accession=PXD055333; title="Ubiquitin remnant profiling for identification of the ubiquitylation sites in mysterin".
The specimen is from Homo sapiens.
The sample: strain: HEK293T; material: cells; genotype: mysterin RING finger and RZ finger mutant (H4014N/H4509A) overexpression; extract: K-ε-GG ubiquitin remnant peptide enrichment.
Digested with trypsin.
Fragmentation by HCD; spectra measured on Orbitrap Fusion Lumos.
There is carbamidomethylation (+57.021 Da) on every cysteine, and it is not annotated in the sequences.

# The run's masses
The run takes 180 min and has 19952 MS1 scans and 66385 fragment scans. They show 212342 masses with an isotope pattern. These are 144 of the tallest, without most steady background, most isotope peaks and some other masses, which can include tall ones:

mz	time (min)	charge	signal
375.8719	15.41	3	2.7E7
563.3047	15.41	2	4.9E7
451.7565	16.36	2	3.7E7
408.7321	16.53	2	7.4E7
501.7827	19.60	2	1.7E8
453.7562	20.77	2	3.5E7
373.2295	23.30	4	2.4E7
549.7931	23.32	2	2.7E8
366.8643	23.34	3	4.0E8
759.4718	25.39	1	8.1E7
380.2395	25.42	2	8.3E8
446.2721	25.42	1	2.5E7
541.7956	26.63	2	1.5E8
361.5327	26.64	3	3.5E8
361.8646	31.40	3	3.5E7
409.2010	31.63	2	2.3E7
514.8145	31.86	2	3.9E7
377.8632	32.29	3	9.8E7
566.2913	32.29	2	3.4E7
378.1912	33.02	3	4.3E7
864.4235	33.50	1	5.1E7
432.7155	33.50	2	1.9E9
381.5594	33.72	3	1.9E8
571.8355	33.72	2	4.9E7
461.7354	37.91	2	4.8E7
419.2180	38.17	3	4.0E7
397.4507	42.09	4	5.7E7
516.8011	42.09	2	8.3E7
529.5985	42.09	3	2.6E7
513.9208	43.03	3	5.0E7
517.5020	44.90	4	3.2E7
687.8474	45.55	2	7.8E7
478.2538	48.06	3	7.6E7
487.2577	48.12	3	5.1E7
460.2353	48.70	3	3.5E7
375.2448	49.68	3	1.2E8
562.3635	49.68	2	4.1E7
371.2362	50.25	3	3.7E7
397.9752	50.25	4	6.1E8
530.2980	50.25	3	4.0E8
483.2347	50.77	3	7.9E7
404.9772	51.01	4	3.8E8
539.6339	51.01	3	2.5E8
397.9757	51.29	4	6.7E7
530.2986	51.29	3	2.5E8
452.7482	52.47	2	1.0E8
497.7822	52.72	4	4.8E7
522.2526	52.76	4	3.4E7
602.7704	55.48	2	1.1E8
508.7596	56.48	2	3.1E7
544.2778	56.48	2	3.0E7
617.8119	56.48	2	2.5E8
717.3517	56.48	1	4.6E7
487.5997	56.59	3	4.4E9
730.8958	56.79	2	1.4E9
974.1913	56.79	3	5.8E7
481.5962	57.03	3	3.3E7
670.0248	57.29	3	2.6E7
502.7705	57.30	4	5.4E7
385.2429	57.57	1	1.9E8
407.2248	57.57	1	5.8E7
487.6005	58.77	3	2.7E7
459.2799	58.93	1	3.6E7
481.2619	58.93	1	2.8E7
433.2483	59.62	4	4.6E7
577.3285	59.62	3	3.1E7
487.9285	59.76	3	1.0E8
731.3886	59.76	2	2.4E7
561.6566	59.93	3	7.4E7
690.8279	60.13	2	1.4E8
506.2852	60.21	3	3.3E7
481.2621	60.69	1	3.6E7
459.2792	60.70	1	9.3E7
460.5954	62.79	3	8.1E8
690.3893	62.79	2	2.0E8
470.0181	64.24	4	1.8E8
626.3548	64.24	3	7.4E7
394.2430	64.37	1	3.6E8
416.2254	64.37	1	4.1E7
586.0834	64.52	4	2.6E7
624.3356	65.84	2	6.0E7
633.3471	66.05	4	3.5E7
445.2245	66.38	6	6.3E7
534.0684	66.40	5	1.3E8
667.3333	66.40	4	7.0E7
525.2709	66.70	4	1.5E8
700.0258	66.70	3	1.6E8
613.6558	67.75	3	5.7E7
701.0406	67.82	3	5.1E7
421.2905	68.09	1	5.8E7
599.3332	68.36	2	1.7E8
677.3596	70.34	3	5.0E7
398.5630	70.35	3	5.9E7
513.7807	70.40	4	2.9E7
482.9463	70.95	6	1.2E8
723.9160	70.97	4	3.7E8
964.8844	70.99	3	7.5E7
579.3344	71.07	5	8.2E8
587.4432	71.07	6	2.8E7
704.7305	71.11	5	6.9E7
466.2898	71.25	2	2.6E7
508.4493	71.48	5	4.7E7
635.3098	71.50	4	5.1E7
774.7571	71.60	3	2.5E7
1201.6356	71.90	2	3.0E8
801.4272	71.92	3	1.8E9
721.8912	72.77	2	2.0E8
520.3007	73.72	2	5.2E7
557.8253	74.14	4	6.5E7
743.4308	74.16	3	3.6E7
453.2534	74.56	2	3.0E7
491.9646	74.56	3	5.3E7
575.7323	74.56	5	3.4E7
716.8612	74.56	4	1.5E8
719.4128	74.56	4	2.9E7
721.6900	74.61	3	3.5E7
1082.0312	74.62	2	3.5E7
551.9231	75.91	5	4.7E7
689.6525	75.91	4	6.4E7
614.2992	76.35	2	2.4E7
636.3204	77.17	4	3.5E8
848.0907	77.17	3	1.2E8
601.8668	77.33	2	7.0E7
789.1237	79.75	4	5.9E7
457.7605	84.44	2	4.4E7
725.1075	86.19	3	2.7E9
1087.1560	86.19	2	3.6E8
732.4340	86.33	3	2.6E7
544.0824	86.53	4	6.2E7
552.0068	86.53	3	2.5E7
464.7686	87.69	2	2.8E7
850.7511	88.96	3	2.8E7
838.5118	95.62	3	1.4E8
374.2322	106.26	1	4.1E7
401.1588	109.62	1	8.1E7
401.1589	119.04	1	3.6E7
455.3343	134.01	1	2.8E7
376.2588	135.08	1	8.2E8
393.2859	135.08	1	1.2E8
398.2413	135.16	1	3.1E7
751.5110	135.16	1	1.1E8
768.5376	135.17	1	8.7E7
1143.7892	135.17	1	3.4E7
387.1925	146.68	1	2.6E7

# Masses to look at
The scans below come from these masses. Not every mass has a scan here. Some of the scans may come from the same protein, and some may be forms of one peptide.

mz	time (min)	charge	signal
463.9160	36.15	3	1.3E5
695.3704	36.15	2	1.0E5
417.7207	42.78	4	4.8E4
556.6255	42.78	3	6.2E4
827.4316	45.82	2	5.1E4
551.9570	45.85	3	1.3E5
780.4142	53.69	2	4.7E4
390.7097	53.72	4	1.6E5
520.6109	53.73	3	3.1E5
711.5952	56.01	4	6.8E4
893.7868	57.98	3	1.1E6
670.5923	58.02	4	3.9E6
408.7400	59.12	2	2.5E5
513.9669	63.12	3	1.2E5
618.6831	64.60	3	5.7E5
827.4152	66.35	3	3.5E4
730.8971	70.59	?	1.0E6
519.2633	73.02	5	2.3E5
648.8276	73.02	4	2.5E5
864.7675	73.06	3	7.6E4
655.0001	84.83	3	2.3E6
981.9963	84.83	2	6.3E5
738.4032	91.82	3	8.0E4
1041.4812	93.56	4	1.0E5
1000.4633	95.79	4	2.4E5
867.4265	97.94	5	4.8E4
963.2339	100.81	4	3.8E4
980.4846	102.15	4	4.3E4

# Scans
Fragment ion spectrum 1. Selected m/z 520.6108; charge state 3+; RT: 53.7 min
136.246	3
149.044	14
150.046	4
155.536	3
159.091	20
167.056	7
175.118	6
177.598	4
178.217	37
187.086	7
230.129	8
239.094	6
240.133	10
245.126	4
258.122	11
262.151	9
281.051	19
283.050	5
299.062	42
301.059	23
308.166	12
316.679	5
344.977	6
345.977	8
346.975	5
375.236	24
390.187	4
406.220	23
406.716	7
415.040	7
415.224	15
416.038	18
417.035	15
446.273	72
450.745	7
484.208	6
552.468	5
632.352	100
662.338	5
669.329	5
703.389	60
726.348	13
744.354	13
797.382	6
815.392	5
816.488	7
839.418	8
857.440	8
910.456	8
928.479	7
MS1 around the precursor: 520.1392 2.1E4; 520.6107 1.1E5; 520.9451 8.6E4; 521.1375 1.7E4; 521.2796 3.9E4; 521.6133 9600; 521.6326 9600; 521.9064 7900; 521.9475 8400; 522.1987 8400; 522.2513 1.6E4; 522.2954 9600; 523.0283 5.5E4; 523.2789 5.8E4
Matched peaks: y1 +R = 175.12 | y2 +S = 262.15 | y3 +L = 375.24 | y4 +A = 446.27 | y5 +W = 632.35 | y5 2+ = 316.68 | y6 +A = 703.39 | b5 = 744.35 | b6 +I = 857.44 | b7 +A = 928.48 | y2-NH3 = 245.13 | y5-NH3 2+ = 308.17 | b2-H2O = 240.13 | b4-H2O = 484.21 | b5-H2O = 726.35 | b6-H2O = 839.42 | b7-H2O = 910.46 | int AW-CO = 230.13 | int AW = 258.12 | imm. W = 159.09
What it could be:
  EKDEK(+114.04)IAWALSR (firm, 98%)
Source protein: Lactoylglutathione lyase (GLO1, Q04760)

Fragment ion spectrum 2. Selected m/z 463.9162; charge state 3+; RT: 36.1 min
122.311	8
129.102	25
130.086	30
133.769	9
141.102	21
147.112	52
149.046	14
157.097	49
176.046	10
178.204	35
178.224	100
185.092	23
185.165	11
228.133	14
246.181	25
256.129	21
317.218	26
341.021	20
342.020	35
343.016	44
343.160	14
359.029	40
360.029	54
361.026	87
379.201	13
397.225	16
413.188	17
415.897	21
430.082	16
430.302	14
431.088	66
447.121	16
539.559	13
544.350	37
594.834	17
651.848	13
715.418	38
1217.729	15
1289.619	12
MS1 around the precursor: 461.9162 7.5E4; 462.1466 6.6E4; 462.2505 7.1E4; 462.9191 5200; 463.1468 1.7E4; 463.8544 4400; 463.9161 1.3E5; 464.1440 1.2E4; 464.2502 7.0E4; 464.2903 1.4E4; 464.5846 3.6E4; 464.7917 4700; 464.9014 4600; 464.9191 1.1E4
Matched peaks: y1 +K = 147.11 | y2 +V = 246.18 | y3 +A = 317.22 | y4 +L = 430.30 | y5 +N = 544.35 | y12 2+ = 651.85 | b2 +SP = 185.09 | b3 +A = 256.13 | b4 +S = 343.16 | y1-H2O = 129.10 | y1-NH3 = 130.09 | a2 = 157.10 | a3 = 228.13
What it could be:
  SPASSSSK(+114.04)NLAVK (firm, 99%)
Source protein: E3 ubiquitin-protein ligase RAD18 (RAD18, Q9NS91)

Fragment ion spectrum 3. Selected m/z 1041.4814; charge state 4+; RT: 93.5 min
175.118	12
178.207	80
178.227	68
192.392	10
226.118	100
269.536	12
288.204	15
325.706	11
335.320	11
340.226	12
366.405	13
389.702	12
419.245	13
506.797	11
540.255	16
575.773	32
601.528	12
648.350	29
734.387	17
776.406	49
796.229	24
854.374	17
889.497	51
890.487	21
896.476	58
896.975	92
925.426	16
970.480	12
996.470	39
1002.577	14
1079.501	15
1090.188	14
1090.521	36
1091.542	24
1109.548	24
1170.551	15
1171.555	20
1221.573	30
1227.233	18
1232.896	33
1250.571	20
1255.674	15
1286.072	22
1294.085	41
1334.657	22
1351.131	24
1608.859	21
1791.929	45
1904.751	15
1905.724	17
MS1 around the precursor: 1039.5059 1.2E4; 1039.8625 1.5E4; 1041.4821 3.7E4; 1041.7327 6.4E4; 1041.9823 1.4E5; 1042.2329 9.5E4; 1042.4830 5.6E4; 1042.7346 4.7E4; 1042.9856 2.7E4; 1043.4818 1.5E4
Matched peaks: y1 +R = 175.12 | y2 +L = 288.20 | y3 +M = 419.25 | y5 +QT = 648.35 | y6 +Q = 776.41 | y7 +L = 889.50 | y8 +L = 1002.58 | y14 = 1791.93 | y14 2+ = 896.48 | y18 2+ = 1090.52 | y19 2+ +C = 1170.55 | y20 2+ +C = 1250.57 | y21 2+ +S = 1294.09 | y14 2+ 13C = 896.98
What it could be:
  (+42.01)-AEPQPPSGGLTDEAALSCCSDADPSTK(+114.04)DFLLQQTMLR (good, 90%)
Source protein: Lactoylglutathione lyase (GLO1, Q04760)

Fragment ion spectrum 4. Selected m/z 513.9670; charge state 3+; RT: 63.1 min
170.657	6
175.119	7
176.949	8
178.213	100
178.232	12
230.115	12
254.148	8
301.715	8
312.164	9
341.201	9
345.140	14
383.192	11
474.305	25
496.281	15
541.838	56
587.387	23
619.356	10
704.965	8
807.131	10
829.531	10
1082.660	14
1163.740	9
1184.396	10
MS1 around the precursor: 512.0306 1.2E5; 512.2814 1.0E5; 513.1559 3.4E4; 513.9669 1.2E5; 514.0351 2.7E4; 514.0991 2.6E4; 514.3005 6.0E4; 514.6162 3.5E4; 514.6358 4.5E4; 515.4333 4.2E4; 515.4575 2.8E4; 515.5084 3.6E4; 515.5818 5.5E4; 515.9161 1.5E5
Matched peaks: y1 +R = 175.12 | y4 +TVV = 474.31 | y5 +L = 587.39 | y6 +K(+114.04) = 829.53 | y9 +PGV = 1082.66 | y9 2+ = 541.84 | b2 +TQ = 230.12 | b3 +D = 345.14 | int PGV = 254.15 | int DLPG = 383.19
What it could be:
  TQDLPGVK(+114.04)LTVVR (firm, 99%)
Source protein: Small ribosomal subunit protein uS12m (MRPS12, O15235)

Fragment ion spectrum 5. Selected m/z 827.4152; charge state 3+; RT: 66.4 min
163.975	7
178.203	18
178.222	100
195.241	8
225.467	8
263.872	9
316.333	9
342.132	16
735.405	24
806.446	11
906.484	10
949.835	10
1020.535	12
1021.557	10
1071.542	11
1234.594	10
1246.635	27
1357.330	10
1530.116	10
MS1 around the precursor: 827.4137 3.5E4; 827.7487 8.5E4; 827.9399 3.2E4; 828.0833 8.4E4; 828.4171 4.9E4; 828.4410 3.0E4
Matched peaks: y7 = 735.41 | y8 +A = 806.45 | y10 +DV = 1020.54 | y12 +PE = 1246.64 | b10 = 1071.54 | b11 +Y = 1234.59 | int PED = 342.13
What it could be:
  TATAK(+114.04)GIQGEYPEDVAPTVGFSK (tentative, 60%)
  another sequence or form (tentative, 40%)
Source protein: ADP-ribosylation factor-like protein 13B (ARL13B, Q3SXY8), if the peptide is right

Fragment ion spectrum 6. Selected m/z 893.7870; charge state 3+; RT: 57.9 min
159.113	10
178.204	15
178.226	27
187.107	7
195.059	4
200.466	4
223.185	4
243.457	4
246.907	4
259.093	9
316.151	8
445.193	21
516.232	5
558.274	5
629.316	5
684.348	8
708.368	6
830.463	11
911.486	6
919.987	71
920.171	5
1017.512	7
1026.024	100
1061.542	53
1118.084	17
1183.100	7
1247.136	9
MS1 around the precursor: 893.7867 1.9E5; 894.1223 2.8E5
Matched peaks: y8 = 830.46 | y16 2+ = 919.99 | y18 2+ +PD = 1026.02 | y19 2+ +A = 1061.54 | y20 2+ +I = 1118.08 | y22 2+ +EE = 1247.14 | b2 +SV = 187.11 | b3 +E = 316.15 | b4 +E = 445.19 | b5 +I = 558.27 | b6 +A = 629.32 | y18-NH3 2+ = 1017.51 | a2 = 159.11 | int EE = 259.09
What it could be:
  SVEEIAPDPSEAK(+114.04)RPEPPSTSTLK (good, 90%)
Source protein: E3 ubiquitin-protein ligase RAD18 (RAD18, Q9NS91)

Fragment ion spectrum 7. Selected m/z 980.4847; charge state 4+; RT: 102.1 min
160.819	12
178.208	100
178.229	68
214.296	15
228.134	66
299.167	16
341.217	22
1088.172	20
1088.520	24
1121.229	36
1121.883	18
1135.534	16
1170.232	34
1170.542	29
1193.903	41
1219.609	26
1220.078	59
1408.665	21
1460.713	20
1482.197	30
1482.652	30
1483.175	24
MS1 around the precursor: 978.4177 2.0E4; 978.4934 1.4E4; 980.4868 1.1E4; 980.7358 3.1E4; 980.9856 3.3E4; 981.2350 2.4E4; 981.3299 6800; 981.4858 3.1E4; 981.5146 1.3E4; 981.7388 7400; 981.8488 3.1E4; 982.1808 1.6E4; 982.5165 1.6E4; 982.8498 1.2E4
Matched peaks: y10 = 1135.53 | y24 2+ = 1408.67 | y25 2+ +F = 1482.20 | b2 +LN = 228.13 | b3 +L = 341.22
What it could be:
  LNLAFVANLFNTYPCLHKPNNNDIDMNLLEGESK (tentative, 60%)
  another sequence or form (tentative, 40%)
Source protein: Plastin-1 (PLS1, Q14651), if the peptide is right

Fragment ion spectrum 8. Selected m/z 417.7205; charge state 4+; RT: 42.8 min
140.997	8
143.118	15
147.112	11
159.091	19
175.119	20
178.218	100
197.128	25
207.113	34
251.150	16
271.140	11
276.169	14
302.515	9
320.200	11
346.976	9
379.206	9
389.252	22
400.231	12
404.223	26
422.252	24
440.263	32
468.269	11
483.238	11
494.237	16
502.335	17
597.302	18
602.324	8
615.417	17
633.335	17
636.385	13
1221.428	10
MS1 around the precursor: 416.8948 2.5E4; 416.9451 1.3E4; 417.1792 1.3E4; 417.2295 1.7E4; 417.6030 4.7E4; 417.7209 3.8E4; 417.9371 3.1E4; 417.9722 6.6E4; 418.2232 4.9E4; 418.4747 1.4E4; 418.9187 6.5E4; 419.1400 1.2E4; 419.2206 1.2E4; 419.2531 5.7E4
Matched peaks: y1 +R = 175.12 | y2 +T = 276.17 | y3 +Q = 404.22 | y5 +TQ = 633.34 | b2 +LH = 251.15 | b3 +Q = 379.21 | b4 +D = 494.24 | imm. W = 159.09
What it could be:
  LHQDLWK(+114.04)TQQTR (firm, 99%)
Source protein: Centrosome-associated protein CEP250 (CEP250, Q9BV73)

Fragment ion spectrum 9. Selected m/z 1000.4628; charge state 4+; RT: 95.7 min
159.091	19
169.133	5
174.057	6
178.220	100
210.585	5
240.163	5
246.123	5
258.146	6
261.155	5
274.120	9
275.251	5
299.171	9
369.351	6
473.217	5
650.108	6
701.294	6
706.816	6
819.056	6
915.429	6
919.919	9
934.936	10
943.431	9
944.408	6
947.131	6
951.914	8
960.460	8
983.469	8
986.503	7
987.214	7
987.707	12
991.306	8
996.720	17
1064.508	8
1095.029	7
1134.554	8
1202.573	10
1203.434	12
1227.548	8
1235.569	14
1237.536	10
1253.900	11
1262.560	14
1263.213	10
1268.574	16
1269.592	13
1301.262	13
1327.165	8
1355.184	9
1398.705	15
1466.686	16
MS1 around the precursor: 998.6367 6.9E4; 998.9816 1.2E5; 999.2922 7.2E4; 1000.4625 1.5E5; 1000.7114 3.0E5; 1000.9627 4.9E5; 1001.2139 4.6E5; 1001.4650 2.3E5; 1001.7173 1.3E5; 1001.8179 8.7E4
Matched peaks: no ion series assigned
What it could be: unknown

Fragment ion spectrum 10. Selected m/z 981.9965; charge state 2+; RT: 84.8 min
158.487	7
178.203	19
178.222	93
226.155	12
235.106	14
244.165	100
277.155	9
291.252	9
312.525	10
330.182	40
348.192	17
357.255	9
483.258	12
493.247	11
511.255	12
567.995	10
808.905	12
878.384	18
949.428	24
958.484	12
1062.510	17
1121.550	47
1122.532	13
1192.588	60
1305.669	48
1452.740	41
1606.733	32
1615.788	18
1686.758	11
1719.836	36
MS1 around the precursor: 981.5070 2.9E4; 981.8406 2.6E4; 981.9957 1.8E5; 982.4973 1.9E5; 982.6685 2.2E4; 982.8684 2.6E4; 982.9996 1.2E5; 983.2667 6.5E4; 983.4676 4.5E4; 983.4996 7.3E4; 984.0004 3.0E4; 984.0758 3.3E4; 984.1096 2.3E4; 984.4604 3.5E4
Matched peaks: y2 +PK = 244.17 | y3 +I = 357.26 | y8 = 958.48 | y9 +Y = 1121.55 | y10 +A = 1192.59 | y11 +L = 1305.67 | y12 +F = 1452.74 | y13 +Y = 1615.79 | b2 +FS = 235.11 | b3 +L = 348.19 | b4 +Y = 511.26 | b13 = 1606.73 | b14 +I = 1719.84 | y2-H2O = 226.16 | b3-H2O = 330.18 | b4-H2O = 493.25 | a4 = 483.26 | int LY = 277.16
What it could be:
  FSLYFLAYEDKNDIPK (firm, 99%)
Source protein: Lactoylglutathione lyase (GLO1, Q04760)

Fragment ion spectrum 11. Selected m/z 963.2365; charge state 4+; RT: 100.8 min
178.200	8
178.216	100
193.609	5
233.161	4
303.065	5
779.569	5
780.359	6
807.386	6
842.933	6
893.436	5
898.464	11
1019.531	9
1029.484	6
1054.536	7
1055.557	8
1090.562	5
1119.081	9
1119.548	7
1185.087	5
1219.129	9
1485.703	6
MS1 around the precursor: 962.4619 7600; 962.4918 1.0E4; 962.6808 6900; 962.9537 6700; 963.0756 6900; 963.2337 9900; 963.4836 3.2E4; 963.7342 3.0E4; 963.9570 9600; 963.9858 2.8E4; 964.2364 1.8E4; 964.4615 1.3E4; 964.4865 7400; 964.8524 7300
Matched peaks: y15 2+ = 898.46 | y18 2+ +AQL = 1054.54 | y19 2+ +E = 1119.08 | b12 = 1485.70 | b13 2+ +Q = 807.39
What it could be:
  (-17.03)-QEVKEK(+114.04)EADFLAQEAQLLEELEASHITEQQLR (speculative, 30%)
  (-17.03)-QEVK(+114.04)EKEADFLAQEAQLLEELEASHITEQQLR (speculative, 30%)
  another sequence or form (tentative, 40%)
Source protein: Centrosome-associated protein CEP250 (CEP250, Q9BV73), if the peptide is right

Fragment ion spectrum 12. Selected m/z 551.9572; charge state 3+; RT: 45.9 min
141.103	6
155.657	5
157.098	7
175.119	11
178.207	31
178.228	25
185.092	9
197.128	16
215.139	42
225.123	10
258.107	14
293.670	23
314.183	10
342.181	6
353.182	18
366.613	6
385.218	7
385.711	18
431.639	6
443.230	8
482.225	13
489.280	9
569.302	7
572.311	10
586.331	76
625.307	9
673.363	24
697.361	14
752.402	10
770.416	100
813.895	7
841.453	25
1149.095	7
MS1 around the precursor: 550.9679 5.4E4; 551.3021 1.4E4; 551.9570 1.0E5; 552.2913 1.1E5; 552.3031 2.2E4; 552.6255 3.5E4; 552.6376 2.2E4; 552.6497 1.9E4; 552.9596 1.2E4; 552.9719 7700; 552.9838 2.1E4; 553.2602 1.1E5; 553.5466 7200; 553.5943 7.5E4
Matched peaks: y1 +R = 175.12 | y4 +SIN = 489.28 | y5 +P = 586.33 | y5 2+ = 293.67 | y6 +S = 673.36 | y7 +P = 770.42 | y7 2+ = 385.71 | y8 +A = 841.45 | y3-NH3 = 385.22 | y5-NH3 = 569.30 | y7-H2O = 752.40 | y12-H2O 2+ = 697.36 | b2-H2O = 225.12 | b3-H2O = 353.18 | b4-H2O = 482.23 | a2 = 215.14 | int PS-CO = 157.10 | int PS = 185.09 | int QE = 258.11 | int AK(+114.04) = 314.18
What it could be:
  EIQEAK(+114.04)APSPSINR (good, 90%)
Source protein: Rab5 GDP/GTP exchange factor (RABGEF1, Q9UJ41)

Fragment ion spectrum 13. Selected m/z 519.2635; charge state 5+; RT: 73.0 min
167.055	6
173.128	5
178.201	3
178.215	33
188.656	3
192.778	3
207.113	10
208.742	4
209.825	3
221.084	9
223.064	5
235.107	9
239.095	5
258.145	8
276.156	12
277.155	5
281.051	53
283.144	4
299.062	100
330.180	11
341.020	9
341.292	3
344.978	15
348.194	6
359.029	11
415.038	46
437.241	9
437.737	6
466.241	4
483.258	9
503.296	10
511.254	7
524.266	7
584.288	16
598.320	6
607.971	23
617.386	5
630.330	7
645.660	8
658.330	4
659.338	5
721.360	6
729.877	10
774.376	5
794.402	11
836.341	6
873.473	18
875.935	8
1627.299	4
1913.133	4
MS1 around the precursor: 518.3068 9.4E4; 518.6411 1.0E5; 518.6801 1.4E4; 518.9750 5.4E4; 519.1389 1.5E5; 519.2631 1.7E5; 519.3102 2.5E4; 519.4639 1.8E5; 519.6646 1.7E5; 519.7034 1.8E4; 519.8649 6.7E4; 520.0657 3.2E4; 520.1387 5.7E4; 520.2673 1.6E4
Against scan 10, this peptide measures about 629.30 Da heavier. Shared peaks include that scan's b2, b3 and b4. Moved by the same mass: that scan's y2 to 873.47 (y7 here).
Matched peaks: y2 +EK = 276.16 | y7 = 873.47 | y7 2+ = 437.24 | y12 2+ = 729.88 | y13 2+ +E = 794.40 | y14 2+ +Y = 875.94 | y14 3+ = 584.29 | y15 3+ +A = 607.97 | y16 3+ +L = 645.66 | b2 +FS = 235.11 | b3 +L = 348.19 | b4 +Y = 511.25 | b5 +F = 658.33 | y2-H2O = 258.15 | y12-NH3 2+ = 721.36 | b3-H2O = 330.18 | a2 = 207.11 | a5 = 630.33 | int PKEKD = 598.32
What it could be:
  FSLYFLAYEDKNDIPKEKDEK (firm, 99%)
Source protein: Lactoylglutathione lyase (GLO1, Q04760)

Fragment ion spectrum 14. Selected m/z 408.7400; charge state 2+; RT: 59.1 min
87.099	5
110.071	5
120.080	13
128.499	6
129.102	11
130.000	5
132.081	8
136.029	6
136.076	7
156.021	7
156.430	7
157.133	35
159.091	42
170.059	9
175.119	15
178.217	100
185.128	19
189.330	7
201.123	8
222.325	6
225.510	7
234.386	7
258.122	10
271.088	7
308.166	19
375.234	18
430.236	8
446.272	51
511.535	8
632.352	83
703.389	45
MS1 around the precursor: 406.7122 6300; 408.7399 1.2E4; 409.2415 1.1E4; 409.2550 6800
Against scan 1, this peptide measures about 743.35 Da lighter. Shared peaks include scan 1's y1, y3, y4, y5 and y6. Moved by the same mass: scan 1's b7 to 185.13 (b2 here).
Matched peaks: y1 +R = 175.12 | y3 +LS = 375.23 | y4 +A = 446.27 | y5 +W = 632.35 | y6 +A = 703.39 | b2 +IA = 185.13 | y5-NH3 2+ = 308.17 | a2 = 157.13 | int LS = 201.12 | int AW = 258.12 | imm. W = 159.09
What it could be:
  IAWALSR (firm, 98%)
Source protein: Lactoylglutathione lyase (GLO1, Q04760)

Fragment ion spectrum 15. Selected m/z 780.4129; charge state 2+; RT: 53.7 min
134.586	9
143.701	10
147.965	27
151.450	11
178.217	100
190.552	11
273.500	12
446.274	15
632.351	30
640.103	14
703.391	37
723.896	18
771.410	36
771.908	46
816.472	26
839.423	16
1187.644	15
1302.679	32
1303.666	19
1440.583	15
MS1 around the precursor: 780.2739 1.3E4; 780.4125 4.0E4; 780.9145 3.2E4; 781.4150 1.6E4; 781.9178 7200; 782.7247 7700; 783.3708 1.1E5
Same neutral mass as scan 1, at another charge and at about the same time. Recurring here: scan 1's y4, y5 and y6.
Matched peaks: y4 = 446.27 | y5 +W = 632.35 | y6 +A = 703.39 | y7 +I = 816.47 | y9 +EK(+114.04) = 1187.64 | y10 +D = 1302.68 | b6-H2O = 839.42 | parent-H2O 2+ = 771.41 | parent-NH3 2+ = 771.91
What it could be:
  EKDEK(+114.04)IAWALSR (firm, 99%)
Source protein: Lactoylglutathione lyase (GLO1, Q04760)

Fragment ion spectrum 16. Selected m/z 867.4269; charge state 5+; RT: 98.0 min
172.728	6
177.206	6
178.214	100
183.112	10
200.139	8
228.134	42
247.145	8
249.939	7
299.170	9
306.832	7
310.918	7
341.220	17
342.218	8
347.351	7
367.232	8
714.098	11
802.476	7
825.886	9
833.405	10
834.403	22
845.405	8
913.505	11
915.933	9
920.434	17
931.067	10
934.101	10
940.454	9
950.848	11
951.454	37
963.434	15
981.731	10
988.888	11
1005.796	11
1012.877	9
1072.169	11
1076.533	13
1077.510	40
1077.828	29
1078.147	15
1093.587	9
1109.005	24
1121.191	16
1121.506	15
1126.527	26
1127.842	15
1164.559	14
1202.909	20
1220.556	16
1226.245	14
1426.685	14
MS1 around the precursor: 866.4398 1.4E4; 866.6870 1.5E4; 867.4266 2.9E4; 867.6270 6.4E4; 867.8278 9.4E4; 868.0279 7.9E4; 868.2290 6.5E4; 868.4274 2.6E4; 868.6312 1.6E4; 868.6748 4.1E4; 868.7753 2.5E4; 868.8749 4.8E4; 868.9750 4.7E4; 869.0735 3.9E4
Matched peaks: y7 = 834.40 | y8 +E = 963.43 | y9 +L = 1076.53 | y19 2+ = 1109.01 | y24 2+ = 1426.69 | y24 3+ = 951.45 | y25 3+ +Y = 1005.80 | y27 3+ +NT = 1077.51 | y28 3+ +F = 1126.53 | b2 +LN = 228.13 | b3 +L = 341.22 | y20-NH3 2+ = 1164.56 | a2 = 200.14 | int NLA = 299.17
What it could be:
  LNLAFVANLFNTYPCLHKPNNNDIDMNLLEGESKEER (good, 90%)
Source protein: Plastin-1 (PLS1, Q14651)

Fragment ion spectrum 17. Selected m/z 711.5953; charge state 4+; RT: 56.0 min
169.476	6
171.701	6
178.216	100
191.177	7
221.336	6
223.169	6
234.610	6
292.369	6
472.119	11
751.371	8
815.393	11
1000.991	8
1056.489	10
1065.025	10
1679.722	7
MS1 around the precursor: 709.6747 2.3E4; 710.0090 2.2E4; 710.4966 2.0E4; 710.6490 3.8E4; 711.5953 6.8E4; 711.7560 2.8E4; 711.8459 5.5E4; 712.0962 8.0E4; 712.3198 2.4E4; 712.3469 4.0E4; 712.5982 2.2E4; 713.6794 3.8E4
Matched peaks: y12 2+ = 751.37 | y13 2+ +Q = 815.39 | y15 2+ +EK(+114.04) = 1000.99 | y16 2+ +Q = 1065.03 | y16-NH3 2+ = 1056.49
What it could be:
  VQENMIQEK(+114.04)QNLGQEREEEEIR (tentative, 60%)
  another sequence or form (tentative, 40%)
Source protein: Centrosome-associated protein CEP250 (CEP250, Q9BV73), if the peptide is right

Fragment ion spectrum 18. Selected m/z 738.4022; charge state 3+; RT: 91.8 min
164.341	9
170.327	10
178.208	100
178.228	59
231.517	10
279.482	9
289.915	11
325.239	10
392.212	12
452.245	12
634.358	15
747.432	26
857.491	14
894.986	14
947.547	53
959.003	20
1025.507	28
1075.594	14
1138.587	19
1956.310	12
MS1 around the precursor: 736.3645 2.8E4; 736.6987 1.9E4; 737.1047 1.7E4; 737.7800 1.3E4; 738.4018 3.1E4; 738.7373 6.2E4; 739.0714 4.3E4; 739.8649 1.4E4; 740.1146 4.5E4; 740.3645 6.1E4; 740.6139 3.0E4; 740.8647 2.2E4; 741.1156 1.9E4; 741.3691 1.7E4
Matched peaks: y4 = 392.21 | y5 +K(+114.04) = 634.36 | y6 +L = 747.43 | y8 +SL = 947.55 | y9 +Q = 1075.59 | b10 = 1025.51 | b11 +L = 1138.59 | b5-H2O = 452.25
What it could be:
  (+42.01)-AALTAEHFAALQSLLK(+114.04)ASSK (good, 90%)
Source protein: COMM domain-containing protein 9 (COMMD9, Q9P000)

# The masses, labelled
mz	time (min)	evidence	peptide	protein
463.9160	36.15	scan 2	SPASSSSK(+114.04)NLAVK	RAD18
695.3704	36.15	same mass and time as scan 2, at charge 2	SPASSSSK(+114.04)NLAVK	RAD18
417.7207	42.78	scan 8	LHQDLWK(+114.04)TQQTR	CEP250
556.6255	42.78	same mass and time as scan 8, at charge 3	LHQDLWK(+114.04)TQQTR	CEP250
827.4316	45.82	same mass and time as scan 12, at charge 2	EIQEAK(+114.04)APSPSINR	RABGEF1
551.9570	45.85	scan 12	EIQEAK(+114.04)APSPSINR	RABGEF1
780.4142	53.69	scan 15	EKDEK(+114.04)IAWALSR	GLO1
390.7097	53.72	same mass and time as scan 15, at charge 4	EKDEK(+114.04)IAWALSR	GLO1
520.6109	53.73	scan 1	EKDEK(+114.04)IAWALSR	GLO1
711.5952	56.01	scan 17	VQENMIQEK(+114.04)QNLGQEREEEEIR (uncertain)	CEP250, if the peptide is right
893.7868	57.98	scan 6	SVEEIAPDPSEAK(+114.04)RPEPPSTSTLK	RAD18
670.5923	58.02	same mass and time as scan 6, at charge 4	SVEEIAPDPSEAK(+114.04)RPEPPSTSTLK	RAD18
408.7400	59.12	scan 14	IAWALSR	GLO1
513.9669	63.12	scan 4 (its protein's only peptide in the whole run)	TQDLPGVK(+114.04)LTVVR	MRPS12 (rests on one peptide)
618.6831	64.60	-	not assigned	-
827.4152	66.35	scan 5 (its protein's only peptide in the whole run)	TATAK(+114.04)GIQGEYPEDVAPTVGFSK (uncertain)	ARL13B, if the peptide is right (rests on one peptide)
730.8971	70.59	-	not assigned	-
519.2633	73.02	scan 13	FSLYFLAYEDKNDIPKEKDEK	GLO1
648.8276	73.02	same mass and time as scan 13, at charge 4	FSLYFLAYEDKNDIPKEKDEK	GLO1
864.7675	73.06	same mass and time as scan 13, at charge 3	FSLYFLAYEDKNDIPKEKDEK	GLO1
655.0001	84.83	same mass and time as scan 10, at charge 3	FSLYFLAYEDKNDIPK	GLO1
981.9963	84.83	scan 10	FSLYFLAYEDKNDIPK	GLO1
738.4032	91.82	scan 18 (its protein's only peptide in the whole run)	(+42.01)-AALTAEHFAALQSLLK(+114.04)ASSK	COMMD9 (rests on one peptide)
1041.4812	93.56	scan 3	(+42.01)-AEPQPPSGGLTDEAALSCCSDADPSTK(+114.04)DFLLQQTMLR	GLO1
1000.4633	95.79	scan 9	not assigned	-
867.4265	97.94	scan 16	LNLAFVANLFNTYPCLHKPNNNDIDMNLLEGESKEER	PLS1
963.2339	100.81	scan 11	(-17.03)-QEVKEK(+114.04)EADFLAQEAQLLEELEASHITEQQLR (only a guess)	CEP250, if the peptide is right
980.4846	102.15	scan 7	LNLAFVANLFNTYPCLHKPNNNDIDMNLLEGESK (uncertain)	PLS1, if the peptide is right

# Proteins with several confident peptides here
- Scans 1, 3, 10, 13, 14 and 15: 5 peptides of Lactoylglutathione lyase (GLO1, Q04760). These scans cover residues 2-38 and 68-95 of its 184 residues.
- Scans 2 and 6: 2 peptides of E3 ubiquitin-protein ligase RAD18 (RAD18, Q9NS91). These scans cover residues 103-115 and 174-197 of its 495 residues.